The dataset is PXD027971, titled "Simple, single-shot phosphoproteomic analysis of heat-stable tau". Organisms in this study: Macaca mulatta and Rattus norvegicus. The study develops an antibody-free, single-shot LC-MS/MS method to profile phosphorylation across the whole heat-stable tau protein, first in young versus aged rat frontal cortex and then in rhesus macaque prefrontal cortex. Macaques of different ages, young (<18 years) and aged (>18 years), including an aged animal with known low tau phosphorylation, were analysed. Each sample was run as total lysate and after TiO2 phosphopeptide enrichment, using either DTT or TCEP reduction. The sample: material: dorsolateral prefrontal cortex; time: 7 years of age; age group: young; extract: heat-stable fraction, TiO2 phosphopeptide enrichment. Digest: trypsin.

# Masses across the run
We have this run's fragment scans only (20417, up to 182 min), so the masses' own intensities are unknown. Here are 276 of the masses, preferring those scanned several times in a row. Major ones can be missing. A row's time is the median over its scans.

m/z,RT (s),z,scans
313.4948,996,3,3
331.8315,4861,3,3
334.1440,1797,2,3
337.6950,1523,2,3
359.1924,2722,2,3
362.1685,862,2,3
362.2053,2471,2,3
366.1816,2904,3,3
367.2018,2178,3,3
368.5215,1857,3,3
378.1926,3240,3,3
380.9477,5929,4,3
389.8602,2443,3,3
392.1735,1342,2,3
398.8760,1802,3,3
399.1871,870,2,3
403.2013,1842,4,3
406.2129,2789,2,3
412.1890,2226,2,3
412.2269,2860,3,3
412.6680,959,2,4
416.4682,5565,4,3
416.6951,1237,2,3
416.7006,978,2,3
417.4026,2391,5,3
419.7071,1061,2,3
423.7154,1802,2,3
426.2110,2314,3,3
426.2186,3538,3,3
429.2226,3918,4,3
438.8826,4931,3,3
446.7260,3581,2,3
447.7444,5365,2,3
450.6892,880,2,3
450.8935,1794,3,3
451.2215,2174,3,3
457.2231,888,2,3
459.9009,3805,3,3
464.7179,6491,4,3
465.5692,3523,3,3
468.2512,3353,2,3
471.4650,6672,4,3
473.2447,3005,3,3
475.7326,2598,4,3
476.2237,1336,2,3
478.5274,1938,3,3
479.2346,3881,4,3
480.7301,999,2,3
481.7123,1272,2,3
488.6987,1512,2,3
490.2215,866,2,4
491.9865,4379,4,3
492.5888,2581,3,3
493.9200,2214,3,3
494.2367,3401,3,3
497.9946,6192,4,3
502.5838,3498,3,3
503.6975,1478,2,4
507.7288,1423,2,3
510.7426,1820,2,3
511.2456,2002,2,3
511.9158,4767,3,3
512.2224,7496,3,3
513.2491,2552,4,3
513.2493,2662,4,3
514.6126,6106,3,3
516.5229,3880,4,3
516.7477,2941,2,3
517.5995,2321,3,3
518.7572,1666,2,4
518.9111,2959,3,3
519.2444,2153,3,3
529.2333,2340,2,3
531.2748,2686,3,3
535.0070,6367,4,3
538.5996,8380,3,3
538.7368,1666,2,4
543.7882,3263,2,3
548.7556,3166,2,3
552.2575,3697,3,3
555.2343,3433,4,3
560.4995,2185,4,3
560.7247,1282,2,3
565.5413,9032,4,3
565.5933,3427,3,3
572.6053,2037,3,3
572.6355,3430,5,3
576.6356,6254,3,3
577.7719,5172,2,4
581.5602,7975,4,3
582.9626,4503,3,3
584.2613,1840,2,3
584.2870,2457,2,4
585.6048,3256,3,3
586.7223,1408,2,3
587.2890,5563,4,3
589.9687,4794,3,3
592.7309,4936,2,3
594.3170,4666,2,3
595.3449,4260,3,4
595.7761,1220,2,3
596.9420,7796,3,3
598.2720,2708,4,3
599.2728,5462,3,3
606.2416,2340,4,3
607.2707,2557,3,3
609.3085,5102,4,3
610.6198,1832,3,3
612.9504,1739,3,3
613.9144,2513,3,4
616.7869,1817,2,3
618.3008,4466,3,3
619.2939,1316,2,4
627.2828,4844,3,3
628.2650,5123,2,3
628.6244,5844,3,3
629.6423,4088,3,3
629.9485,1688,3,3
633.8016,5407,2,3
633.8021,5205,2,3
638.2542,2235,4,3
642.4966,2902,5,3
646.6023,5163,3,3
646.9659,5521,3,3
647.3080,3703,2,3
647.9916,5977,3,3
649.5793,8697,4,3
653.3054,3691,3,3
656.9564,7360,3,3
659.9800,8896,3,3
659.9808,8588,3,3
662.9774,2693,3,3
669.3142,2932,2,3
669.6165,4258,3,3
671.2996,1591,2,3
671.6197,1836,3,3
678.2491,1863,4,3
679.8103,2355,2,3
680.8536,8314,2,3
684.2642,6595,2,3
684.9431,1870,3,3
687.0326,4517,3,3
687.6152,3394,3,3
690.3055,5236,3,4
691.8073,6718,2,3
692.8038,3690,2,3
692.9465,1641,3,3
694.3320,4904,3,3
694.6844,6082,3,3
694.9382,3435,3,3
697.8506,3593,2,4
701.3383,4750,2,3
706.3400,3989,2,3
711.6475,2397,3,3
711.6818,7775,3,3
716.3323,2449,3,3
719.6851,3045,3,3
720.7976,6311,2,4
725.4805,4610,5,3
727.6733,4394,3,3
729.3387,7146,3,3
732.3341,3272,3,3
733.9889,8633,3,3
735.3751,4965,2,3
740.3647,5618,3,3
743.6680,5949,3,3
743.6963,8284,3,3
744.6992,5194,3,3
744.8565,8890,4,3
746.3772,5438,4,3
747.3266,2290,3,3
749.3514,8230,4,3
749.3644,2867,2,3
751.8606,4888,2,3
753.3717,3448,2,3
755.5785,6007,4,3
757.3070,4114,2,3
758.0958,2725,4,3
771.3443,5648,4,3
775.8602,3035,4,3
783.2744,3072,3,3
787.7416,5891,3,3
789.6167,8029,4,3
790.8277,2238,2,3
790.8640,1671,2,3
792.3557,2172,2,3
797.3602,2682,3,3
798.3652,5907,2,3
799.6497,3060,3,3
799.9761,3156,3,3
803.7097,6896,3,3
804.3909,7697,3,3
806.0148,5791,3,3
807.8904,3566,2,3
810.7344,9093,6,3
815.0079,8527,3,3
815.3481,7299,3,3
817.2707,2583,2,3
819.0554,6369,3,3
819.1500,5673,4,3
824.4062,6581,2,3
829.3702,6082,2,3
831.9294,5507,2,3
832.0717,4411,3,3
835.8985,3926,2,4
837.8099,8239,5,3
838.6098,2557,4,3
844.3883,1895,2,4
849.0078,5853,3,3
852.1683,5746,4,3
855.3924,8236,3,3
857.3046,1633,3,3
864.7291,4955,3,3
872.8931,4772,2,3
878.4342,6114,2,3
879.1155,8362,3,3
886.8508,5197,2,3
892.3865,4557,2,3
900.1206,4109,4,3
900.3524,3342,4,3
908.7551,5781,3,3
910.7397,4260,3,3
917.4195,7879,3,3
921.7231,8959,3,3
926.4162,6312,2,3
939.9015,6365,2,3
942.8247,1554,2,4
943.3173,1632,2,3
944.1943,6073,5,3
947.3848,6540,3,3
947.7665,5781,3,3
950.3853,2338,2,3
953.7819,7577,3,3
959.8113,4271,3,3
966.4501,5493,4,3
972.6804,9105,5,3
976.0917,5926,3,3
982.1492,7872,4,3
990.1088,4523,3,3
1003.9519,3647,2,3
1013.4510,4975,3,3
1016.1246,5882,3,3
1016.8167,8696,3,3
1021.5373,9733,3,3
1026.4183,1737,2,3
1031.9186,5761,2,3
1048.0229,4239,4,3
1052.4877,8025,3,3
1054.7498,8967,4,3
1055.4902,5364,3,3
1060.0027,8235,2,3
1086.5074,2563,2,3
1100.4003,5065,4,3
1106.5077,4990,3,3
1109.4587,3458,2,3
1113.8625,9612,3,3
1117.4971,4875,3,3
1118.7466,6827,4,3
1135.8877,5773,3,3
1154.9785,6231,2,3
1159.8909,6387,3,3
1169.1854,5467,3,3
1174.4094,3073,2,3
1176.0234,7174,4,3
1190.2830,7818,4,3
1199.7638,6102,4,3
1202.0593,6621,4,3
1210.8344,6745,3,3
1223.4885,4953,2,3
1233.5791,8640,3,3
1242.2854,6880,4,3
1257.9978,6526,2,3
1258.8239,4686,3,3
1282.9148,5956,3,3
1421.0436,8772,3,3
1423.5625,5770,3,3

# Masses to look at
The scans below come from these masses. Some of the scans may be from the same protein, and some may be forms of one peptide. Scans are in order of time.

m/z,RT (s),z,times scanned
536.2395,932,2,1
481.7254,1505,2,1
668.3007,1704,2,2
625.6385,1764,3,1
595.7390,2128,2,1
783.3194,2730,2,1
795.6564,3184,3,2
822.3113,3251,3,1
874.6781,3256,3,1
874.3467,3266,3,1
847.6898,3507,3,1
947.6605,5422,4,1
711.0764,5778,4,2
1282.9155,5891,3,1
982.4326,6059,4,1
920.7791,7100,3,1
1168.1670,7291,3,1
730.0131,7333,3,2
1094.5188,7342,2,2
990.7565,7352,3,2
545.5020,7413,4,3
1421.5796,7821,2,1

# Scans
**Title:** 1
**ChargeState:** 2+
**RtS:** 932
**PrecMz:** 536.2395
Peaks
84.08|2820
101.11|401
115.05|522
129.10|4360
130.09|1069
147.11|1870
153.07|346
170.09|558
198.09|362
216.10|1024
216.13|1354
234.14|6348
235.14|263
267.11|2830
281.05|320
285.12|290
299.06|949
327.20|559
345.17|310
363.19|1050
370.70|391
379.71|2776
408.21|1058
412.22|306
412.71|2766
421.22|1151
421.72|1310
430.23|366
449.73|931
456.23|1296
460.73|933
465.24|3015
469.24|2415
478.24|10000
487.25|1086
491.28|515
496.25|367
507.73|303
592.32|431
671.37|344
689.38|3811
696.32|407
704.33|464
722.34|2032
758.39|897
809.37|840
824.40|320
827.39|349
Peaks accounted for:
| m/z | ion |
|---|---|
| 84.08 | immonium K-NH3 |
| 101.11 | immonium K |
| 115.05 | b2 |
| 129.10 | y1-H2O |
| 130.09 | y1-NH3 |
| 147.11 | y1 |
| 198.09 | b3-H2O |
| 216.10 | b3 |
| 216.13 | y2-H2O |
| 234.14 | y2 |
| 285.12 | b4-H3PO4 |
| 327.20 | int PTK |
| 345.17 | y3-H2O |
| 363.19 | y3 |
| 379.71 | y7-H3PO4 2+ |
| 430.23 | y8-H3PO4 2+ |
| 487.25 | precursor-H3PO4 2+ |
| 491.28 | y4 |
| 507.73 | y9 2+ |
| 592.32 | y5 |
| 671.37 | y6-H2O |
| 689.38 | y6 |
| 827.39 | b9-H3PO4 |
Candidate sequences:
  GGTS[Phospho]PTKESK - 0.99

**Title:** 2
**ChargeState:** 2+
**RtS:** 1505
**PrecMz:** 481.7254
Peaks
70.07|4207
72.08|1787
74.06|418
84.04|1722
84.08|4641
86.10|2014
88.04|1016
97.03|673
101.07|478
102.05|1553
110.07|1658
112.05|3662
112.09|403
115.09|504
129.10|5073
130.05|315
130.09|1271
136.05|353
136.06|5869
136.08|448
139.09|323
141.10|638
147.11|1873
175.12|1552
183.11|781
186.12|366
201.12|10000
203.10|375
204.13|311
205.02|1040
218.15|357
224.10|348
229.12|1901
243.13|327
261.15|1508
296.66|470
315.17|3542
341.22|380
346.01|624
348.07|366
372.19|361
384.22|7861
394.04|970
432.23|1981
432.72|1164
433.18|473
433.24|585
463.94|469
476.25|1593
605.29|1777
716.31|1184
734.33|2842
Peaks accounted for:
| m/z | ion |
|---|---|
| 84.04 | immonium E-H2O |
| 84.08 | immonium K-NH3 |
| 86.10 | immonium L/I |
| 88.04 | a1 |
| 101.07 | immonium Q |
| 102.05 | immonium E |
| 129.10 | y1-H2O |
| 130.09 | y1-NH3 |
| 147.11 | y1 |
| 186.12 | y2-H2O |
| 201.12 | a2 |
| 204.13 | y2 |
| 229.12 | b2 |
| 261.15 | y3 |
| 372.19 | y4-NH3 |
| 476.25 | y5 |
| 605.29 | y6 |
| 716.31 | y7-H2O |
| 734.33 | y7 |
Candidate sequences:
  DLEESQGGK - 0.99

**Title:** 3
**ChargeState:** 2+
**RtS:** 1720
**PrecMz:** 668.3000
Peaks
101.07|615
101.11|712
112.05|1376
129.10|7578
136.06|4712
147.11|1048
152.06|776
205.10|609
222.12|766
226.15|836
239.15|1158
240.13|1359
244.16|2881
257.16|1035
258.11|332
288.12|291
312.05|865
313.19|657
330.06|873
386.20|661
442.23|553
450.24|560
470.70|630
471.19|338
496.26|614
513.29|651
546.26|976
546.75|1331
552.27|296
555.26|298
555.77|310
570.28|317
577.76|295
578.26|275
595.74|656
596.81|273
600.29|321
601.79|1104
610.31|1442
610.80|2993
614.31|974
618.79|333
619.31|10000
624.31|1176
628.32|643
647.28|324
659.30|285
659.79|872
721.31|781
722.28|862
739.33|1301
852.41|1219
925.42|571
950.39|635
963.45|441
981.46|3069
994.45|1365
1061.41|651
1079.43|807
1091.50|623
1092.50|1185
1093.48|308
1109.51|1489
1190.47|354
Peaks accounted for:
| m/z | ion |
|---|---|
| 101.07 | immonium Q |
| 101.11 | a1 |
| 129.10 | y1-H2O |
| 147.11 | y1 |
| 226.15 | y2-H2O |
| 239.15 | b2-H2O |
| 240.13 | b2-NH3 |
| 244.16 | y2 |
| 257.16 | b2 |
| 258.11 | int QE |
| 313.19 | y3-H3PO4 |
| 386.20 | b3 |
| 450.24 | y4-H3PO4 |
| 546.26 | b10-H3PO4 2+ |
| 555.26 | y10-H3PO4 2+ |
| 595.74 | y10-NH3 2+ |
| 614.31 | b5 |
| 619.31 | precursor-H3PO4 2+ |
| 624.31 | y6-H3PO4 |
| 659.30 | precursor-H2O 2+ |
| 659.79 | precursor-NH3 2+ |
| 722.28 | y6 |
| 739.33 | y7-H3PO4 |
| 852.41 | y8-H3PO4 |
| 925.42 | b8 |
| 950.39 | y8 |
| 981.46 | y9-H3PO4 |
| 994.45 | b9-H3PO4 |
| 1061.41 | y9-H2O |
| 1079.43 | y9 |
| 1091.50 | b10-H3PO4 |
| 1109.51 | y10-H3PO4 |
| 1190.47 | y10-NH3 |
Candidate sequences:
  KQELDSSHS[Phospho]PK - 0.99

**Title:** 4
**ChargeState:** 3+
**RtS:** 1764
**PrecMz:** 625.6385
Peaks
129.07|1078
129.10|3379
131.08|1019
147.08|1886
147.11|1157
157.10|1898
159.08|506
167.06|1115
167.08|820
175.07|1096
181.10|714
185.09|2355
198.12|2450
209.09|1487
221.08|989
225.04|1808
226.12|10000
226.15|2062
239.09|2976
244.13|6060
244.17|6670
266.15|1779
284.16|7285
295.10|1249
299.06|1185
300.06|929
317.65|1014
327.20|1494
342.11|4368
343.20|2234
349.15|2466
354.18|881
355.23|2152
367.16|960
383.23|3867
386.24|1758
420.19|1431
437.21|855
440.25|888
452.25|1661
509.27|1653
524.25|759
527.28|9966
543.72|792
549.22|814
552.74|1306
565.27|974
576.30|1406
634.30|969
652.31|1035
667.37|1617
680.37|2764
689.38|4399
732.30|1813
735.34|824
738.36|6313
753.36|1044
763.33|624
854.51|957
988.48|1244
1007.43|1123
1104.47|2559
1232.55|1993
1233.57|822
Peaks accounted for:
| m/z | ion |
|---|---|
| 129.10 | y1-H2O |
| 147.08 | a2 |
| 147.11 | y1 |
| 175.07 | b2 |
| 226.15 | y2-H2O |
| 244.13 | a3 |
| 244.17 | y2 |
| 354.18 | int QPQ |
| 386.24 | y4 |
| 689.38 | y13-H3PO4 2+ |
| 735.34 | b7-H2O |
| 738.36 | y13 2+ |
| 753.36 | b7 |
| 854.51 | y8 |
Candidate sequences:
  SSPQPQQTS[Phospho]PKKDAAPK - 0.80
  SSPQPQQT[Phospho]SPKKDAAPK - 0.10

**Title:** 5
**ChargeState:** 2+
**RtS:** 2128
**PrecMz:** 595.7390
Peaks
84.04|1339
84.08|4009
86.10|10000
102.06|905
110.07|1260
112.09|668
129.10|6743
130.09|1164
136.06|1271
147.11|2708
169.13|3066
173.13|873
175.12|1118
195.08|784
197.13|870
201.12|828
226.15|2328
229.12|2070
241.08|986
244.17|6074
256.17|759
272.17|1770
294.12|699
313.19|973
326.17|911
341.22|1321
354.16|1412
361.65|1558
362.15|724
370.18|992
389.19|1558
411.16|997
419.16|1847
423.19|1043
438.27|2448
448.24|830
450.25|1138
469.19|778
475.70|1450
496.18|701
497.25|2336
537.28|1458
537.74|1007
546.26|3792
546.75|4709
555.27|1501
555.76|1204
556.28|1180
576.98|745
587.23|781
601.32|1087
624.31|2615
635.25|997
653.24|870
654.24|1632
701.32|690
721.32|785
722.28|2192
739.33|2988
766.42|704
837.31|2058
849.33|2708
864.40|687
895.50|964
Against scan 3, this peptide measures about 145.12 Da lighter. Shared peaks include that scan's y1, y2 and y6. Moved by the same mass: scan 3's b3 to 241.08 (b2 here), b5 to 469.19 (b4 here).
Peaks accounted for:
| m/z | ion |
|---|---|
| 84.04 | a1 |
| 84.08 | immonium K-NH3 |
| 86.10 | immonium L/I |
| 102.06 | immonium E |
| 110.07 | immonium H |
| 129.10 | y1-H2O |
| 130.09 | y1-NH3 |
| 147.11 | y1 |
| 201.12 | int LD-CO |
| 226.15 | y2-H2O |
| 229.12 | int LD |
| 241.08 | b2 |
| 244.17 | y2 |
| 313.19 | y3-H3PO4 |
| 326.17 | a3 |
| 354.16 | b3 |
| 361.65 | y6 2+ |
| 370.18 | y7-H3PO4 2+ |
| 411.16 | y3 |
| 419.16 | y7 2+ |
| 450.25 | y4-H3PO4 |
| 469.19 | b4 |
| 475.70 | y8 2+ |
| 537.28 | y5-H3PO4 |
| 546.75 | precursor-H3PO4 2+ |
| 624.31 | y6-H3PO4 |
| 635.25 | y5 |
| 722.28 | y6 |
| 739.33 | y7-H3PO4 |
| 837.31 | y7 |
| 849.33 | b8-H3PO4 |
Candidate sequences:
  [Gln->pyro-Glu]-QELDSSHS[Phospho]PK - 0.99

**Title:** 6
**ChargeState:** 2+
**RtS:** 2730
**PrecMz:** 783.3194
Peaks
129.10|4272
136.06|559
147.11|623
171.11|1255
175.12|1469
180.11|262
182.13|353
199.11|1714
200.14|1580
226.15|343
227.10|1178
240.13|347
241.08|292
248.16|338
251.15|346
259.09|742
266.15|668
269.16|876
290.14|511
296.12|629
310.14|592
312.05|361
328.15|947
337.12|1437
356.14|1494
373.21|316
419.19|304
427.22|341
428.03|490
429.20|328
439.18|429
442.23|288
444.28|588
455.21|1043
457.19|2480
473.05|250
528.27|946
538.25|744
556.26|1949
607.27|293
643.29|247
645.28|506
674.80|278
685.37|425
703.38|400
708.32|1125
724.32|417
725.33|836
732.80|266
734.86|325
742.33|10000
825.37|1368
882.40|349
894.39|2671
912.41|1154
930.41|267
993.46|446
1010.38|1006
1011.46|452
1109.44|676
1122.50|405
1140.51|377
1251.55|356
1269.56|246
Peaks accounted for:
| m/z | ion |
|---|---|
| 171.11 | a2 |
| 175.12 | y1 |
| 199.11 | b2 |
| 227.10 | int PE |
| 241.08 | int EE-H2O |
| 259.09 | int EE |
| 290.14 | y2 |
| 310.14 | b3-H2O |
| 328.15 | b3 |
| 356.14 | int PEE |
| 419.19 | y3 |
| 429.20 | a4 |
| 439.18 | b4-H2O |
| 455.21 | int PEEV |
| 457.19 | b4 |
| 528.27 | a5 |
| 538.25 | b5-H2O |
| 556.26 | b5 |
| 643.29 | b6 |
| 645.28 | y5 |
| 724.32 | y6-H2O |
| 732.80 | y12 2+ |
| 742.33 | y6 |
| 825.37 | y7-H3PO4 |
| 912.41 | y8-H3PO4 |
| 1010.38 | y8 |
| 1011.46 | y9-H3PO4 |
| 1109.44 | y9 |
| 1140.51 | y10-H3PO4 |
| 1269.56 | y11-H3PO4 |
Candidate sequences:
  TPEEVST[Phospho]PPEEDR - 0.99

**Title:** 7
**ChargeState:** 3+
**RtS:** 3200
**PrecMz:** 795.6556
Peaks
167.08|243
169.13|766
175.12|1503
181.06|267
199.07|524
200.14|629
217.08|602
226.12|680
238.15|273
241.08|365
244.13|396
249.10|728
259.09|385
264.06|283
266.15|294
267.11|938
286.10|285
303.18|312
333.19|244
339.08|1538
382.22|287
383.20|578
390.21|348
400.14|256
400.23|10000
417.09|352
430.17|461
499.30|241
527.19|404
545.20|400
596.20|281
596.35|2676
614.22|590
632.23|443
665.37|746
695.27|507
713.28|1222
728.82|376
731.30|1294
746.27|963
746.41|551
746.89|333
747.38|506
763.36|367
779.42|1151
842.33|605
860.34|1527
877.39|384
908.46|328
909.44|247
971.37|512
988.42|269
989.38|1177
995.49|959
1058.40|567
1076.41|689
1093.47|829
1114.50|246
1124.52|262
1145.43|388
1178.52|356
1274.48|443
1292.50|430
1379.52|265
Peaks accounted for:
| m/z | ion |
|---|---|
| 175.12 | y1 |
| 199.07 | int ES-H2O |
| 217.08 | int ES |
| 226.12 | int PQ |
| 241.08 | int EE-H2O |
| 249.10 | b2-H2O |
| 259.09 | int EE |
| 267.11 | b2 |
| 303.18 | y2 |
| 333.19 | y6-H3PO4 2+ |
| 382.22 | y3-H2O |
| 383.20 | y3-NH3 |
| 390.21 | y7-H3PO4 2+ |
| 400.23 | y3 |
| 430.17 | b3 |
| 499.30 | y4 |
| 527.19 | b4-H2O |
| 545.20 | b4 |
| 596.35 | y5 |
| 614.22 | b5-H2O |
| 632.23 | b5 |
| 665.37 | y6-H3PO4 |
| 713.28 | b6-H2O |
| 731.30 | b6 |
| 779.42 | y7-H3PO4 |
| 842.33 | b7-H2O |
| 860.34 | b7 |
| 877.39 | y7 |
| 908.46 | y8-H3PO4 |
| 971.37 | b8-H2O |
| 988.42 | y8-H2O |
| 989.38 | b8 |
| 995.49 | y9-H3PO4 |
| 1058.40 | b9-H2O |
| 1076.41 | b9 |
| 1093.47 | y9 |
| 1145.43 | b10-H2O |
| 1274.48 | b11-H2O |
| 1292.50 | b11 |
| 1379.52 | b12 |
Candidate sequences:
  EHYDSVEESSESENS[Phospho]PVPQR - 0.99

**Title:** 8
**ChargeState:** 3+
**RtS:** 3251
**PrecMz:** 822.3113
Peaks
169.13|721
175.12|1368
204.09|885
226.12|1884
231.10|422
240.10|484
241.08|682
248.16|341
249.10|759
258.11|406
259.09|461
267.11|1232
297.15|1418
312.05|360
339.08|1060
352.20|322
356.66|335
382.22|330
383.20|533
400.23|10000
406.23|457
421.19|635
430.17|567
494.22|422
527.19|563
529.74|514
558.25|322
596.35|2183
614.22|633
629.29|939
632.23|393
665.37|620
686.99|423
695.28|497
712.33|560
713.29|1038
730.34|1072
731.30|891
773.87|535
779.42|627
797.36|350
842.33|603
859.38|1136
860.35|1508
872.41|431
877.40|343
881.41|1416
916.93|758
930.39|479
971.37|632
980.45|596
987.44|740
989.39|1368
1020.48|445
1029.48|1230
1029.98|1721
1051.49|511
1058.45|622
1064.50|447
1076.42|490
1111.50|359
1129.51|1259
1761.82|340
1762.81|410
Peaks accounted for:
| m/z | ion |
|---|---|
| 175.12 | y1 |
| 226.12 | int PQ |
| 231.10 | int EE-CO |
| 241.08 | int EE-H2O |
| 249.10 | b2-H2O |
| 259.09 | int EE |
| 267.11 | b2 |
| 382.22 | y3-H2O |
| 383.20 | y3-NH3 |
| 400.23 | y3 |
| 430.17 | b3 |
| 527.19 | b4-H2O |
| 596.35 | y5 |
| 614.22 | b5-H2O |
| 632.23 | b5 |
| 665.37 | y6-H3PO4 |
| 713.29 | b6-H2O |
| 731.30 | b6 |
| 779.42 | y7-H3PO4 |
| 842.33 | b7-H2O |
| 859.38 | y7-H2O |
| 860.35 | b7 |
| 877.40 | y7 |
| 971.37 | b8-H2O |
| 989.39 | b8 |
| 1076.42 | b9 |
Candidate sequences:
  EHYDSVEESS[Phospho]ESENS[Phospho]PVPQR - 0.45
  EHYDSVEESSES[Phospho]ENS[Phospho]PVPQR - 0.45
  EHYDSVEES[Phospho]SESENS[Phospho]PVPQR - 0.05

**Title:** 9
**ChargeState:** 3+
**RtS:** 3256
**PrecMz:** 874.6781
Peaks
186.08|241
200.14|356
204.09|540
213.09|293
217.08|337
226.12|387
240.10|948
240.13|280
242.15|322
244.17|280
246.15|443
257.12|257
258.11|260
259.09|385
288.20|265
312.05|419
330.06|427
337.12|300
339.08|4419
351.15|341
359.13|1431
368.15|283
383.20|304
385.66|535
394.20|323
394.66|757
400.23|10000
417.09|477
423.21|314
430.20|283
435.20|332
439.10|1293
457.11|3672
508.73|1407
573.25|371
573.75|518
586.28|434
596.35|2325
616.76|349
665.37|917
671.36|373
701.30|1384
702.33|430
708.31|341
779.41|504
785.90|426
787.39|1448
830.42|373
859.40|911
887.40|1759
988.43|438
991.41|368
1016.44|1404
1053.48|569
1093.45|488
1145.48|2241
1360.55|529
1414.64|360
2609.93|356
Peaks accounted for:
| m/z | ion |
|---|---|
| 217.08 | int ES |
| 226.12 | int PQ |
| 259.09 | int EE |
| 351.15 | b5 2+ |
| 383.20 | y3-NH3 |
| 385.66 | b6-H2O 2+ |
| 394.66 | b6 2+ |
| 400.23 | y3 |
| 423.21 | b3 |
| 435.20 | b7-H2O 2+ |
| 508.73 | b8 2+ |
| 573.25 | b9 2+ |
| 573.75 | b9 2+ isotope |
| 586.28 | b4 |
| 596.35 | y5 |
| 616.76 | b10 2+ |
| 665.37 | y6-H3PO4 |
| 701.30 | b5 |
| 779.41 | y7-H3PO4 |
| 859.40 | a7 |
| 887.40 | b7 |
| 988.43 | y8-H2O |
| 1016.44 | b8 |
| 1093.45 | y9 |
| 1145.48 | b9 |
Candidate sequences:
  REHYDSVEESS[Phospho]ESENS[Phospho]PVPQR with an M+1 precursor - 0.70
  REHYDSVEESSES[Phospho]ENS[Phospho]PVPQR with an M+1 precursor - 0.20
  REHYDSVEES[Phospho]SESENS[Phospho]PVPQR with an M+1 precursor - 0.05

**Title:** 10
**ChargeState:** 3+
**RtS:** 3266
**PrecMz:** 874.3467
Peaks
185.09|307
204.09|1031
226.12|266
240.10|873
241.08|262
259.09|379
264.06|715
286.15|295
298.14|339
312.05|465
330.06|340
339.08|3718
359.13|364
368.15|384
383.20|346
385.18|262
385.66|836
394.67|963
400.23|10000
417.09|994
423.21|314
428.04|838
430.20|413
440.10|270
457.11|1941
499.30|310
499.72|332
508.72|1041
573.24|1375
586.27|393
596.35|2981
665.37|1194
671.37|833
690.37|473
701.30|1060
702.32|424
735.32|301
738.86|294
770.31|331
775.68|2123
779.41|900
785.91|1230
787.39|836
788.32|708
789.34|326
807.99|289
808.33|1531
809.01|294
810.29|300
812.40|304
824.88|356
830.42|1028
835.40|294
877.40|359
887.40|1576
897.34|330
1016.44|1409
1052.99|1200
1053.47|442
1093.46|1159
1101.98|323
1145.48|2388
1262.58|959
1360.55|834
Relative to scan 7, the neutral mass is about 236.07 Da heavier. Shared peaks include scan 7's y3, y4, y5, y7 and y9.
Peaks accounted for:
| m/z | ion |
|---|---|
| 226.12 | int PQ |
| 241.08 | int EE-H2O |
| 259.09 | int EE |
| 286.15 | b2 |
| 383.20 | y3-NH3 |
| 385.66 | b6-H2O 2+ |
| 394.67 | b6 2+ |
| 400.23 | y3 |
| 423.21 | b3 |
| 499.30 | y4 |
| 499.72 | b8-H2O 2+ |
| 508.72 | b8 2+ |
| 573.24 | b9 2+ |
| 586.27 | b4 |
| 596.35 | y5 |
| 665.37 | y6-H3PO4 |
| 701.30 | b5 |
| 770.31 | b6-H2O |
| 779.41 | y7-H3PO4 |
| 788.32 | b6 |
| 877.40 | y7 |
| 887.40 | b7 |
| 1016.44 | b8 |
| 1093.46 | y9 |
| 1145.48 | b9 |
Candidate sequences:
  REHYDSVEESS[Phospho]ESENS[Phospho]PVPQR - 0.55
  REHYDSVEES[Phospho]SESENS[Phospho]PVPQR - 0.35
  REHYDSVEESSES[Phospho]ENS[Phospho]PVPQR - 0.05

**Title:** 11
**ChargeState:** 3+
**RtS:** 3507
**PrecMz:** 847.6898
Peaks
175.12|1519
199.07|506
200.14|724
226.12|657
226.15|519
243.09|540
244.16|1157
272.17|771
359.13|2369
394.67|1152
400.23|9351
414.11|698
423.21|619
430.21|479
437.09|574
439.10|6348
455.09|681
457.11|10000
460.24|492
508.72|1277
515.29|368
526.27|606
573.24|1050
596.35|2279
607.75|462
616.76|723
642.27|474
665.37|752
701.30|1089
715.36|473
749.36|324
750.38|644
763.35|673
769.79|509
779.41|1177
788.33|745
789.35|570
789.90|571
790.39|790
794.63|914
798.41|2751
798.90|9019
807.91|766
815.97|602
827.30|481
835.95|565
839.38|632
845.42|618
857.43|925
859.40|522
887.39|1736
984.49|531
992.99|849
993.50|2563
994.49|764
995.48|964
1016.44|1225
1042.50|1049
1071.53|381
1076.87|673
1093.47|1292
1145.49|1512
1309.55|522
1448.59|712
Against scan 7, this peptide measures about 156.10 Da heavier. Recurring here: that scan's y1, y3, y5 and y9. Shifted by that mass: scan 7's b2 to 423.21 (b3 here), b4 to 701.30 (b5 here), b5 to 788.33 (b6 here), b6 to 887.39 (b7 here), b7 to 1016.44 (b8 here).
Peaks accounted for:
| m/z | ion |
|---|---|
| 175.12 | y1 |
| 394.67 | b6 2+ |
| 400.23 | y3 |
| 423.21 | b3 |
| 508.72 | b8 2+ |
| 573.24 | b9 2+ |
| 596.35 | y5 |
| 607.75 | b10-H2O 2+ |
| 616.76 | b10 2+ |
| 665.37 | y6-H3PO4 |
| 701.30 | b5 |
| 763.35 | y6 |
| 779.41 | y7-H3PO4 |
| 788.33 | b6 |
| 859.40 | a7 |
| 887.39 | b7 |
| 995.48 | y9-H3PO4 |
| 1016.44 | b8 |
| 1093.47 | y9 |
| 1145.49 | b9 |
| 1309.55 | y11 |
| 1448.59 | b12 |
Candidate sequences:
  REHYDSVEESSESENS[Phospho]PVPQR - 0.99

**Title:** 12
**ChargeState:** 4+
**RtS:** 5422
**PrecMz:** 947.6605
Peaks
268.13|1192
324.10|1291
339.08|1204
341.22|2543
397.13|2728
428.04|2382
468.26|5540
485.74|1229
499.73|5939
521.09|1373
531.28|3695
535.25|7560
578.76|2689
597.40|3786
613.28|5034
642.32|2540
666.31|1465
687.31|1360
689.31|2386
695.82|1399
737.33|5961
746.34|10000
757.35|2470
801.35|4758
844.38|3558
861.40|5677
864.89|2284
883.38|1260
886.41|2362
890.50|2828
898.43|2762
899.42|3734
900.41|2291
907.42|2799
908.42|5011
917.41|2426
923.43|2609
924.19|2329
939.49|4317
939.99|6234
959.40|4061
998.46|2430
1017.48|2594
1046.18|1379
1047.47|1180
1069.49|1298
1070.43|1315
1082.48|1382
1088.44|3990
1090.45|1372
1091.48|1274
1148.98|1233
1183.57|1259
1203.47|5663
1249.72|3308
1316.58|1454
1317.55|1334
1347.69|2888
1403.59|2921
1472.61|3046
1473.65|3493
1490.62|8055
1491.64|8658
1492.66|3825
Peaks accounted for:
| m/z | ion |
|---|---|
| 468.26 | y4 |
| 499.73 | b10 2+ |
| 535.25 | b11 2+ |
| 578.76 | b12 2+ |
| 613.28 | b13-H2O 2+ |
| 642.32 | y6 |
| 687.31 | b14-NH3 2+ |
| 695.82 | b14 2+ |
| 737.33 | b15-H2O 2+ |
| 746.34 | b15 2+ |
| 757.35 | y7 |
| 844.38 | y8 |
| 861.40 | b9 |
| 864.89 | b18-H2O 2+ |
| 908.42 | b19-H3PO4 2+ |
| 959.40 | y9 |
| 998.46 | b10 |
| 1069.49 | b11 |
| 1070.43 | y10-H2O |
| 1088.44 | y10 |
| 1148.98 | y22 2+ |
| 1203.47 | y11 |
| 1316.58 | y12 |
| 1403.59 | y13 |
| 1472.61 | b29 2+ |
| 1473.65 | b15-H2O |
| 1490.62 | y14 |
| 1491.64 | y14 isotope |
Candidate sequences:
  SRGEGSSSLHASSFTPGTS[Phospho]PTSVSSLDEDSDSSPSHK - 0.40
  SRGEGSSSLHASSFTPGT[Phospho]SPTSVSSLDEDSDSSPSHK - 0.30
  SRGEGSSSLHASSFT[Phospho]PGTSPTSVSSLDEDSDSSPSHK - 0.05
  another sequence or form - 0.25

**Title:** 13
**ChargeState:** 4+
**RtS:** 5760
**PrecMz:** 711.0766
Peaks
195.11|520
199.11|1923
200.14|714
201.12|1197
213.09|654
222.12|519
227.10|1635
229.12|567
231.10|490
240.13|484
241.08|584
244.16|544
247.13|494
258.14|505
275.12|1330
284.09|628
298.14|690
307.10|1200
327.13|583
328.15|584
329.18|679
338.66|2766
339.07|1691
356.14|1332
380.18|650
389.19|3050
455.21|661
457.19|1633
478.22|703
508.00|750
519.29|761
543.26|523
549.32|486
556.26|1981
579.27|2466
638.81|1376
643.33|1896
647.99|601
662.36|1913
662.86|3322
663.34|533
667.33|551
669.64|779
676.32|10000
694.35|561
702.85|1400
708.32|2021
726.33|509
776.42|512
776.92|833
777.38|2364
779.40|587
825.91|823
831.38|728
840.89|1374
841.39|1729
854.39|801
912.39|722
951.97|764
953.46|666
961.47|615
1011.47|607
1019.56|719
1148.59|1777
Peaks accounted for:
| m/z | ion |
|---|---|
| 199.11 | b2 |
| 328.15 | b3 |
| 338.66 | y6 2+ |
| 356.14 | int PEE |
| 380.18 | y7-H2O 2+ |
| 389.19 | y7 2+ |
| 455.21 | int PEEV |
| 457.19 | b4 |
| 478.22 | y4 |
| 556.26 | b5 |
| 579.27 | y5 |
| 676.32 | y6 |
| 726.33 | b7-H3PO4 |
| 777.38 | y7 |
| 912.39 | b15 2+ |
| 951.97 | y16-H2O 2+ |
Candidate sequences:
  TPEEVST[Phospho]PPEEDRLYLQTPTSSER - 0.40
  TPEEVSTPPEEDRLY[Phospho]LQTPTSSER - 0.20
  TPEEVS[Phospho]TPPEEDRLYLQTPTSSER - 0.15
  TPEEVSTPPEEDRLYLQT[Phospho]PTSSER - 0.15

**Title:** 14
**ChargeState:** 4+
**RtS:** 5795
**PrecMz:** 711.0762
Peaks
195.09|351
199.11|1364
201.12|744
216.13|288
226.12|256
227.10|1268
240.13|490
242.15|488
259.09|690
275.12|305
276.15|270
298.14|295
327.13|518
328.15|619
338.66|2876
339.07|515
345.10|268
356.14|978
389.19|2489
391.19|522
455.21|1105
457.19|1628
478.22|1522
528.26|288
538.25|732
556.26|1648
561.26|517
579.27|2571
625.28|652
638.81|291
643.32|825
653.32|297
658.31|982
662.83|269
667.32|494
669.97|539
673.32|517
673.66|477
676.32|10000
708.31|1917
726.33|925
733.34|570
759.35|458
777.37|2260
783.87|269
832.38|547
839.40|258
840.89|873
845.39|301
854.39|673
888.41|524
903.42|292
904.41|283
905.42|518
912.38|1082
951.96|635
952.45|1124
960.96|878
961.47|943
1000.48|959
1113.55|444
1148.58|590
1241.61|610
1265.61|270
Compared with scan 6, the neutral mass is about 1275.65 Da heavier. Shared peaks include scan 6's b2, b3, b4 and b5.
Peaks accounted for:
| m/z | ion |
|---|---|
| 199.11 | b2 |
| 227.10 | int PE |
| 242.15 | int LQ |
| 259.09 | int EE |
| 328.15 | b3 |
| 338.66 | y6 2+ |
| 356.14 | int PEE |
| 389.19 | y7 2+ |
| 391.19 | y3 |
| 455.21 | int PEEV |
| 457.19 | b4 |
| 478.22 | y4 |
| 528.26 | a5 |
| 538.25 | b5-H2O |
| 556.26 | b5 |
| 561.26 | y5-H2O |
| 579.27 | y5 |
| 625.28 | b6-H2O |
| 658.31 | y6-H2O |
| 676.32 | y6 |
| 726.33 | b7-H3PO4 |
| 759.35 | y7-H2O |
| 777.37 | y7 |
| 839.40 | y14-NH3 2+ |
| 905.42 | y8 |
| 912.38 | b15 2+ |
| 951.96 | y16-H2O 2+ |
| 952.45 | y16-NH3 2+ |
| 960.96 | y16 2+ |
| 1000.48 | y17-H2O 2+ |
Candidate sequences:
  TPEEVST[Phospho]PPEEDRLYLQTPTSSER - 0.70
  TPEEVS[Phospho]TPPEEDRLYLQTPTSSER - 0.25

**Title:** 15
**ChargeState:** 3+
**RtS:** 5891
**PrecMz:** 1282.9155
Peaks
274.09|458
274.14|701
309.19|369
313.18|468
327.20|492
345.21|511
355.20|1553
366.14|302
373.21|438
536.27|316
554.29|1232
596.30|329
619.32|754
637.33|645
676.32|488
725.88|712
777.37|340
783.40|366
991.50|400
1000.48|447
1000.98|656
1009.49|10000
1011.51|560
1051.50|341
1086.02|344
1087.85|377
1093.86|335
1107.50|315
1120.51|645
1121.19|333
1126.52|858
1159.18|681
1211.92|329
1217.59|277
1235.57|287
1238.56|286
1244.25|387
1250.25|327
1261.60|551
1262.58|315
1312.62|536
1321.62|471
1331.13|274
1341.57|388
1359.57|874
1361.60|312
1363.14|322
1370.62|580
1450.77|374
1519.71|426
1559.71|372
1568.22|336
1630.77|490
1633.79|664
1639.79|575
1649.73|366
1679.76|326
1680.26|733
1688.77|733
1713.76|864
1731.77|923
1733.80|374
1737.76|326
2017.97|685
Peaks accounted for:
| m/z | ion |
|---|---|
| 274.14 | b3 |
| 313.18 | int PSK |
| 345.21 | a4 |
| 355.20 | b4-H2O |
| 373.21 | b4 |
| 554.29 | int PGSPSK |
| 596.30 | b7-H2O |
| 676.32 | y6 |
| 725.88 | y12 2+ |
| 777.37 | y7 |
| 783.40 | y13 2+ |
| 1000.48 | y17-H2O 2+ |
| 1000.98 | y17-NH3 2+ |
| 1009.49 | y17 2+ |
| 1107.50 | b11 |
| 1250.25 | precursor-H3PO4 3+ |
| 1321.62 | y23-H3PO4 2+ |
| 1361.60 | y23-H2O 2+ |
| 1370.62 | y23 2+ |
| 1450.77 | y12 |
| 1519.71 | y26-H3PO4 2+ |
| 1568.22 | y27-H3PO4 2+ |
| 1679.76 | b31-H3PO4 2+ |
| 1680.26 | b31-H3PO4 2+ isotope |
| 1688.77 | y30-H3PO4 2+ |
| 1731.77 | b17-H3PO4 |
| 1737.76 | y30 2+ |
| 2017.97 | y17 |
Candidate sequences:
  ATTVPGSPSKT[Phospho]PEEVST[Phospho]PPEEDRLYLQTPTSSER - 0.35
  ATTVPGSPS[Phospho]KTPEEVST[Phospho]PPEEDRLYLQTPTSSER - 0.30
  ATTVPGS[Phospho]PSKTPEEVST[Phospho]PPEEDRLYLQTPTSSER - 0.10
  ATTVPGSPSKT[Phospho]PEEVS[Phospho]TPPEEDRLYLQTPTSSER - 0.05
  another sequence or form - 0.20

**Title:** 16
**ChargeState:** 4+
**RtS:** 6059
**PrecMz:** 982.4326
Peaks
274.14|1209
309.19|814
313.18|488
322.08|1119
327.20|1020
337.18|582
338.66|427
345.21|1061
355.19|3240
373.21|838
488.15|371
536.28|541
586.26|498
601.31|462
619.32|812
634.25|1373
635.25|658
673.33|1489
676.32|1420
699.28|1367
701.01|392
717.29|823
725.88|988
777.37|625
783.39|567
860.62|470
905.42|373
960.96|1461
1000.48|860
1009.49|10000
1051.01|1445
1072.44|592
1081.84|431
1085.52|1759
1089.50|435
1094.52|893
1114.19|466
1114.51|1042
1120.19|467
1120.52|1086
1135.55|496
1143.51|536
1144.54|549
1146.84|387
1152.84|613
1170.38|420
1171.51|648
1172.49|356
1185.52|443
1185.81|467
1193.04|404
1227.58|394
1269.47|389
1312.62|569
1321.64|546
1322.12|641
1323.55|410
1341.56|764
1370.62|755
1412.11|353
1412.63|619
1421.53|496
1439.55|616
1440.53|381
Peaks accounted for:
| m/z | ion |
|---|---|
| 274.14 | b3 |
| 309.19 | int KTP-H2O |
| 322.08 | int PGS[Phospho] |
| 327.20 | int KTP |
| 338.66 | y6 2+ |
| 345.21 | a4 |
| 355.19 | b4-H2O |
| 373.21 | b4 |
| 634.25 | b12-NH3 2+ |
| 673.33 | y17 3+ |
| 676.32 | y6 |
| 725.88 | y12 2+ |
| 777.37 | y7 |
| 783.39 | y13 2+ |
| 905.42 | y8 |
| 960.96 | y16 2+ |
| 1000.48 | y17-H2O 2+ |
| 1009.49 | y17 2+ |
| 1051.01 | y18-H3PO4 2+ |
| 1089.50 | b11-H3PO4 |
| 1094.52 | y19-H3PO4 2+ |
| 1143.51 | y19 2+ |
| 1193.04 | y20 2+ |
| 1370.62 | y23 2+ |
| 1412.63 | y24-NH3 2+ |
Candidate sequences:
  ATTVPGS[Phospho]PS[Phospho]KTPEEVST[Phospho]PPEEDRLYLQTPTSSER - 0.85
  another sequence or form - 0.15

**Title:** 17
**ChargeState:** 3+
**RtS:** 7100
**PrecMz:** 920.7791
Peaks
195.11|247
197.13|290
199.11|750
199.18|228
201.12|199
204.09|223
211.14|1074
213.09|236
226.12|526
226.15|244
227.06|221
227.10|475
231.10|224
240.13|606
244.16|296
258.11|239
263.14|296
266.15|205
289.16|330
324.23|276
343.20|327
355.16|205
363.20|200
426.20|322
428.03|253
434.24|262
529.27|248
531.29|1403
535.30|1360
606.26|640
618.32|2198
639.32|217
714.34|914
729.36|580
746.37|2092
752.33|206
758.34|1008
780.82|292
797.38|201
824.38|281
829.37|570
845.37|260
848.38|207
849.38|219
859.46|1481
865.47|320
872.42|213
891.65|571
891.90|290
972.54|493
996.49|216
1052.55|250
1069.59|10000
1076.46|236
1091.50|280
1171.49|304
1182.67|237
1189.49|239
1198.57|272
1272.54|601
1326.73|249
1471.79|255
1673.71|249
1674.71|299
Peaks accounted for:
| m/z | ion |
|---|---|
| 199.11 | int PT |
| 201.12 | int SL |
| 211.14 | int LP |
| 226.12 | int QP |
| 266.15 | y5 2+ |
| 324.23 | int LPL |
| 363.20 | y3 |
| 434.24 | y4 |
| 531.29 | y5 |
| 535.30 | y10 2+ |
| 606.26 | b6-H3PO4 |
| 618.32 | y6 |
| 729.36 | y7-NH3 |
| 746.37 | y7 |
| 780.82 | b16-H2O 2+ |
| 797.38 | b17-H3PO4 2+ |
| 859.46 | y8 |
| 972.54 | y9 |
| 1069.59 | y10 |
| 1091.50 | b11-H3PO4 |
| 1182.67 | y11 |
| 1189.49 | b11 |
| 1326.73 | y13 |
| 1673.71 | b17-H2O |
| 1674.71 | b17-H2O isotope |
Candidate sequences:
  SSQPHS[Phospho]PTSSLTSGGSLPLLQSPASTR - 0.60
  SS[Phospho]QPHSPTSSLTSGGSLPLLQSPASTR - 0.10
  S[Phospho]SQPHSPTSSLTSGGSLPLLQSPASTR - 0.10
  another sequence or form - 0.20

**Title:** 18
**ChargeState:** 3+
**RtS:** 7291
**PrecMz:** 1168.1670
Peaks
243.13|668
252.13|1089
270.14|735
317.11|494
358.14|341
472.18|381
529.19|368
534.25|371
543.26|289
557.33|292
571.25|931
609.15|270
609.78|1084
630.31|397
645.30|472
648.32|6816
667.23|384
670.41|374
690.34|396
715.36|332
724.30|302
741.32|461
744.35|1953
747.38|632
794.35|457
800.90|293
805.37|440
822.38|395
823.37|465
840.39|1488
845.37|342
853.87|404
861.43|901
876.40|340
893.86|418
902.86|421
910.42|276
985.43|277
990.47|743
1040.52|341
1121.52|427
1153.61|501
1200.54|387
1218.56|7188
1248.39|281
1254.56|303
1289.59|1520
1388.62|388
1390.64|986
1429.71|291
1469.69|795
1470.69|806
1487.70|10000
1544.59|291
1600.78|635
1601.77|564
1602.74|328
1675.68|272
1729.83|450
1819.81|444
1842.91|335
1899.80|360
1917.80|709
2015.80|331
Peaks accounted for:
| m/z | ion |
|---|---|
| 243.13 | int IE |
| 252.13 | int PTA-H2O |
| 270.14 | int PTA |
| 317.11 | b4 |
| 358.14 | int PME |
| 472.18 | int PMEN |
| 529.19 | b6 |
| 571.25 | int PMENV |
| 609.78 | y11 2+ |
| 630.31 | y6-H2O |
| 645.30 | y12 2+ |
| 648.32 | y6 |
| 744.35 | y14 2+ |
| 747.38 | y7 |
| 800.90 | y15 2+ |
| 861.43 | y8 |
| 902.86 | b17-H3PO4 2+ |
| 990.47 | y9 |
| 1218.56 | y11 |
| 1248.39 | b12-H3PO4 |
| 1289.59 | y12 |
| 1390.64 | y13 |
| 1469.69 | y14-H2O |
| 1470.69 | y14-H2O isotope |
| 1487.70 | y14 |
| 1600.78 | y15 |
| 1675.68 | b16-H3PO4 |
| 1729.83 | y16 |
| 1842.91 | y17 |
| 1917.80 | b18-H3PO4 |
| 2015.80 | b18 |
Candidate sequences:
  GGDSPDS[Phospho]S[Phospho]PEEQKSVIEIPTAPMENVPSTESK - 0.45
  GGDSPDSS[Phospho]PEEQKS[Phospho]VIEIPTAPMENVPSTESK - 0.25
  GGDS[Phospho]PDSS[Phospho]PEEQKSVIEIPTAPMENVPSTESK - 0.10
  GGDSPDS[Phospho]SPEEQKS[Phospho]VIEIPTAPMENVPSTESK - 0.05
  another sequence or form - 0.15

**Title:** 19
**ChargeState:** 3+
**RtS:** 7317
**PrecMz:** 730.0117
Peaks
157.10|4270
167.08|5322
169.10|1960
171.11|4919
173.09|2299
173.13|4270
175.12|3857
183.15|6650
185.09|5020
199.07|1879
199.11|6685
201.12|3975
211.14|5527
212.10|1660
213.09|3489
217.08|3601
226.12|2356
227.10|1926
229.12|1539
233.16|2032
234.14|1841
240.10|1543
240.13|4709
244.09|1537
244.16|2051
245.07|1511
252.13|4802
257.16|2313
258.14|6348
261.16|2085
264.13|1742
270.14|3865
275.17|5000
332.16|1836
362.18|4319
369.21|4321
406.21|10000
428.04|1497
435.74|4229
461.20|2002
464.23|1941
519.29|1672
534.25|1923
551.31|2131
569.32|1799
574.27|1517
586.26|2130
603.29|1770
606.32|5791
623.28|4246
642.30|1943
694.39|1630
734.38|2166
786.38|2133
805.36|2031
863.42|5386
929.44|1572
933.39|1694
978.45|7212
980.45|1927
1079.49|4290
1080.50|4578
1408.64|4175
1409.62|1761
Peaks accounted for:
| m/z | ion |
|---|---|
| 183.15 | a2 |
| 211.14 | b2 |
| 252.13 | int PTA-H2O |
| 257.16 | y2-H2O |
| 258.14 | y2-NH3 |
| 270.14 | int PTA |
| 275.17 | y2 |
| 369.21 | int PTAV |
| 406.21 | y3 |
| 519.29 | y4 |
| 551.31 | b6-H2O |
| 569.32 | b6 |
| 606.32 | y5 |
| 623.28 | y11-H3PO4 2+ |
| 734.38 | y6 |
| 863.42 | y7 |
| 978.45 | y8 |
| 1079.49 | y9 |
| 1080.50 | y9 isotope |
| 1408.64 | y12-H3PO4 |
Candidate sequences:
  LPTAVSLYS[Phospho]PTDEQSIMQK - 0.95

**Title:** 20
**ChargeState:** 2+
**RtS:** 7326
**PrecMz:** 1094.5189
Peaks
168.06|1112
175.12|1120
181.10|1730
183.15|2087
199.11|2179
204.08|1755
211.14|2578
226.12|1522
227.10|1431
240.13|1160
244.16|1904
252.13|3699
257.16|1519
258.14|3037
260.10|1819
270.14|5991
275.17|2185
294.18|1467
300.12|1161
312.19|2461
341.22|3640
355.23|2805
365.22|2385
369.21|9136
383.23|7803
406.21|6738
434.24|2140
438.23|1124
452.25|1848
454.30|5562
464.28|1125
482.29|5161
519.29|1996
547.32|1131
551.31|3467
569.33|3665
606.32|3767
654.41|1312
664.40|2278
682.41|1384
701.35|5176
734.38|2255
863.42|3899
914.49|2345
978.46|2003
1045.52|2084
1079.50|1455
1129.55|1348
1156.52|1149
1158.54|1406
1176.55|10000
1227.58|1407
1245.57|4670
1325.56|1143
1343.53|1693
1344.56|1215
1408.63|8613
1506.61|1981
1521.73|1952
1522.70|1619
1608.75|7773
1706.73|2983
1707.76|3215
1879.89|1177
Same neutral mass as scan 19, at another charge and at about the same time. Shared peaks include scan 19's y2, y3, y4, y5, y6, y7, y8 and y9.
Peaks accounted for:
| m/z | ion |
|---|---|
| 181.10 | int PT-H2O |
| 183.15 | a2 |
| 199.11 | int PT |
| 211.14 | b2 |
| 252.13 | int PTA-H2O |
| 257.16 | y2-H2O |
| 258.14 | y2-NH3 |
| 260.10 | int MQ |
| 270.14 | int PTA |
| 275.17 | y2 |
| 294.18 | b3-H2O |
| 312.19 | b3 |
| 355.23 | a4 |
| 365.22 | b4-H2O |
| 369.21 | int PTAV |
| 383.23 | b4 |
| 406.21 | y3 |
| 454.30 | a5 |
| 464.28 | b5-H2O |
| 482.29 | b5 |
| 519.29 | y4 |
| 551.31 | b6-H2O |
| 569.33 | b6 |
| 606.32 | y5 |
| 654.41 | a7 |
| 664.40 | b7-H2O |
| 682.41 | b7 |
| 734.38 | y6 |
| 863.42 | y7 |
| 914.49 | b9-H3PO4 |
| 978.46 | y8 |
| 1045.52 | precursor-H3PO4 2+ |
| 1079.50 | y9 |
| 1158.54 | y10-H2O |
| 1176.55 | y10 |
| 1245.57 | y11-H3PO4 |
| 1343.53 | y11 |
| 1408.63 | y12-H3PO4 |
| 1506.61 | y12 |
| 1521.73 | y13-H3PO4 |
| 1608.75 | y14-H3PO4 |
| 1706.73 | y14 |
| 1879.89 | y17-H3PO4 |
Candidate sequences:
  LPTAVSLYS[Phospho]PTDEQSIMQK - 0.99

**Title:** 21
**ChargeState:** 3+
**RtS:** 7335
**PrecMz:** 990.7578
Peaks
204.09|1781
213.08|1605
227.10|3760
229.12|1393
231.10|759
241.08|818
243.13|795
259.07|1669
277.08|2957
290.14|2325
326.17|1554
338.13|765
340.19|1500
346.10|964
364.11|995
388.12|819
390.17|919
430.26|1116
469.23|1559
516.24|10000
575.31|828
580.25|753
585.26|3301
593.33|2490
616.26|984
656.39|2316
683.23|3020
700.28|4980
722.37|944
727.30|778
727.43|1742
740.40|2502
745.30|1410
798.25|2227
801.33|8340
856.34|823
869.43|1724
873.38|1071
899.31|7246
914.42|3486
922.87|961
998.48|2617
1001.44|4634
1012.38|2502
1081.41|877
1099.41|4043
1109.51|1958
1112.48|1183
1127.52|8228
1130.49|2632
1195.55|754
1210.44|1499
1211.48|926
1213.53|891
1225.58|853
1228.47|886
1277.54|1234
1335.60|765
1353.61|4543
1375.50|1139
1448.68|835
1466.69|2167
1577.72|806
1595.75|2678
Peaks accounted for:
| m/z | ion |
|---|---|
| 227.10 | int EP |
| 243.13 | int EL |
| 277.08 | int EM[Oxidation] |
| 290.14 | y2 |
| 340.19 | int PEL |
| 346.10 | int M[Oxidation]ES-H2O |
| 364.11 | int M[Oxidation]ES |
| 390.17 | int LEM[Oxidation] |
| 430.26 | b4 |
| 469.23 | int EPEL |
| 516.24 | y4 |
| 575.31 | b5-H2O |
| 585.26 | y5-H3PO4 |
| 593.33 | b5 |
| 616.26 | int PELEM[Oxidation] |
| 683.23 | y5 |
| 700.28 | y6-H3PO4 |
| 722.37 | b6-H2O |
| 740.40 | b6 |
| 798.25 | y6 |
| 801.33 | y7-H3PO4 |
| 869.43 | b7 |
| 873.38 | y15-H3PO4 2+ |
| 899.31 | y7 |
| 914.42 | y8-H3PO4 |
| 998.48 | b8 |
| 1001.44 | y9-H3PO4 |
| 1012.38 | y8 |
| 1081.41 | y9-H2O |
| 1099.41 | y9 |
| 1109.51 | b9-H2O |
| 1127.52 | b9 |
| 1130.49 | y10-H3PO4 |
| 1210.44 | y10-H2O |
| 1228.47 | y10 |
| 1277.54 | y11-H3PO4 |
| 1335.60 | b11-H2O |
| 1353.61 | b11 |
| 1375.50 | y11 |
| 1448.68 | b12-H2O |
| 1466.69 | b12 |
| 1577.72 | b13-H2O |
| 1595.75 | b13 |
Candidate sequences:
  KTSLYFEEEPELEM[Oxidation]ESLTDS[Phospho]PEDR - 0.99

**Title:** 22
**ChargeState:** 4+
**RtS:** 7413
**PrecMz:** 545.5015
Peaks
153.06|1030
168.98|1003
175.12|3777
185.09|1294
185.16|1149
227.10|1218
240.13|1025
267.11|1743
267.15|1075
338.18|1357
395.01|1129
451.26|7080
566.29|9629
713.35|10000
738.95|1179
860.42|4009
Peaks accounted for:
| m/z | ion |
|---|---|
| 175.12 | y1 |
| 267.11 | int EH |
| 338.18 | y2 |
| 451.26 | y3 |
| 566.29 | y4 |
| 713.35 | y5 |
| 860.42 | y6 |
Candidate sequences:
  GGTS[Phospho]PTKESKEHFFDLYR - 0.60
  GGTSPTKES[Phospho]KEHFFDLYR - 0.15
  GGTSPT[Phospho]KESKEHFFDLYR - 0.10
  GGT[Phospho]SPTKESKEHFFDLYR - 0.05

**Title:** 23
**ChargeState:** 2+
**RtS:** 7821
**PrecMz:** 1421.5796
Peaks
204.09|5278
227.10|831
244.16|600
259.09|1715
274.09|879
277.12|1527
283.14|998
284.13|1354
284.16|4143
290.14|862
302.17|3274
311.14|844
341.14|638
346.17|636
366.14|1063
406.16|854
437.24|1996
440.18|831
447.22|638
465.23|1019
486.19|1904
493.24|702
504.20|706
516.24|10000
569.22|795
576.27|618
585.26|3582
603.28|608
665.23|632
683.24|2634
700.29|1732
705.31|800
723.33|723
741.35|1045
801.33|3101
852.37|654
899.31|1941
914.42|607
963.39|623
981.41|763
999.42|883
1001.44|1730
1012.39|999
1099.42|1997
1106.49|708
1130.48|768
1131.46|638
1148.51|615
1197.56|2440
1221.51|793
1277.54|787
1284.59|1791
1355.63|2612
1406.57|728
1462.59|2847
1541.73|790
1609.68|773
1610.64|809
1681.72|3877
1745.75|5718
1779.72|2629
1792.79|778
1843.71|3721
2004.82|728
Relative to scan 21, the neutral mass is about 128.11 Da lighter. Recurring here: scan 21's y2, y4, y5, y7, y8 and y9. Shifted by that mass: that scan's b5 to 465.23 (b4 here), b9 to 999.42 (b8 here).
Peaks accounted for:
| m/z | ion |
|---|---|
| 227.10 | int EP |
| 259.09 | int EE |
| 277.12 | int FE |
| 283.14 | int YF-CO |
| 284.16 | b3-H2O |
| 290.14 | y2 |
| 302.17 | b3 |
| 311.14 | int YF |
| 406.16 | int FEE |
| 437.24 | a4 |
| 440.18 | int YFE |
| 447.22 | b4-H2O |
| 465.23 | b4 |
| 516.24 | y4 |
| 585.26 | y5-H3PO4 |
| 665.23 | y5-H2O |
| 683.24 | y5 |
| 700.29 | y6-H3PO4 |
| 723.33 | b6-H2O |
| 741.35 | b6 |
| 801.33 | y7-H3PO4 |
| 852.37 | b7-H2O |
| 899.31 | y7 |
| 914.42 | y8-H3PO4 |
| 981.41 | b8-H2O |
| 999.42 | b8 |
| 1001.44 | y9-H3PO4 |
| 1012.39 | y8 |
| 1099.42 | y9 |
| 1130.48 | y10-H3PO4 |
| 1277.54 | y11-H3PO4 |
| 1406.57 | y12-H3PO4 |
| 1745.75 | y15-H3PO4 |
| 1779.72 | y15-CH4SO |
| 1843.71 | y15 |
Candidate sequences:
  TSLYFEEEPELEM[Oxidation]ESLTDS[Phospho]PEDR - 0.99

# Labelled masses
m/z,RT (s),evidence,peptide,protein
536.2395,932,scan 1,GGTS[Phospho]PTKESK,Ankyrin-2 (G7MRU2)
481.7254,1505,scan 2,DLEESQGGK,KAZN
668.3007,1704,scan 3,KQELDSSHS[Phospho]PK,PCLO
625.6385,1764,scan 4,SSPQPQQTS[Phospho]PKKDAAPK (site uncertain),PCLO
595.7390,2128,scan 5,[Gln->pyro-Glu]-QELDSSHS[Phospho]PK,PCLO
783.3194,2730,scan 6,TPEEVST[Phospho]PPEEDR,Ankyrin-2 (G7MRU2)
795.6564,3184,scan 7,EHYDSVEESSESENS[Phospho]PVPQR,PCLO
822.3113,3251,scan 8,EHYDSVEESS[Phospho]ESENS[Phospho]PVPQR (site uncertain),PCLO
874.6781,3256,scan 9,REHYDSVEESS[Phospho]ESENS[Phospho]PVPQR with an M+1 precursor (site uncertain),PCLO
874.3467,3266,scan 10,REHYDSVEESS[Phospho]ESENS[Phospho]PVPQR (site uncertain),PCLO
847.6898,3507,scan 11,REHYDSVEESSESENS[Phospho]PVPQR,PCLO
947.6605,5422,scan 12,SRGEGSSSLHASSFTPGTS[Phospho]PTSVSSLDEDSDSSPSHK (only a guess),"PCLO, if the peptide is right"
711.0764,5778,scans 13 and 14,TPEEVST[Phospho]PPEEDRLYLQTPTSSER (site uncertain),Ankyrin-2 (G7MRU2)
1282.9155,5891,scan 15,ATTVPGSPSKT[Phospho]PEEVST[Phospho]PPEEDRLYLQTPTSSER (only a guess),"Ankyrin-2 (G7MRU2), if the peptide is right"
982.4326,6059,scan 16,ATTVPGS[Phospho]PS[Phospho]KTPEEVST[Phospho]PPEEDRLYLQTPTSSER,Ankyrin-2 (G7MRU2)
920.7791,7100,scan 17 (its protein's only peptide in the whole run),SSQPHS[Phospho]PTSSLTSGGSLPLLQSPASTR (uncertain),"AMOT, if the peptide is right (rests on one peptide)"
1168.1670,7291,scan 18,GGDSPDS[Phospho]S[Phospho]PEEQKSVIEIPTAPMENVPSTESK (site uncertain),Ankyrin-2 (G7MRU2)
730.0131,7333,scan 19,LPTAVSLYS[Phospho]PTDEQSIMQK,PCLO
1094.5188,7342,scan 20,LPTAVSLYS[Phospho]PTDEQSIMQK,PCLO
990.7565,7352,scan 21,KTSLYFEEEPELEM[Oxidation]ESLTDS[Phospho]PEDR,PCLO
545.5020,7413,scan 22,GGTS[Phospho]PTKESKEHFFDLYR (site uncertain),Ankyrin-2 (G7MRU2)
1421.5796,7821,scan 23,TSLYFEEEPELEM[Oxidation]ESLTDS[Phospho]PEDR,PCLO

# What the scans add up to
- Scans 1, 6, 13, 14, 16, 18 and 22: 6 peptides of Ankyrin-2 (EGK_16033, G7MRU2). These scans cover residues 3251-3282, 3436-3453 and 3768-3801 of its 3938 residues. Scan 15 may belong here too.
- Scans 3, 4, 5, 7, 8, 9, 10, 11, 19, 20, 21 and 23: 8 peptides of Protein piccolo (PCLO, F7HKA9). These scans cover residues 84-94, 655-671, 1485-1505, 1666-1689 and 1864-1882 of its 5181 residues. Scan 12 may belong here too.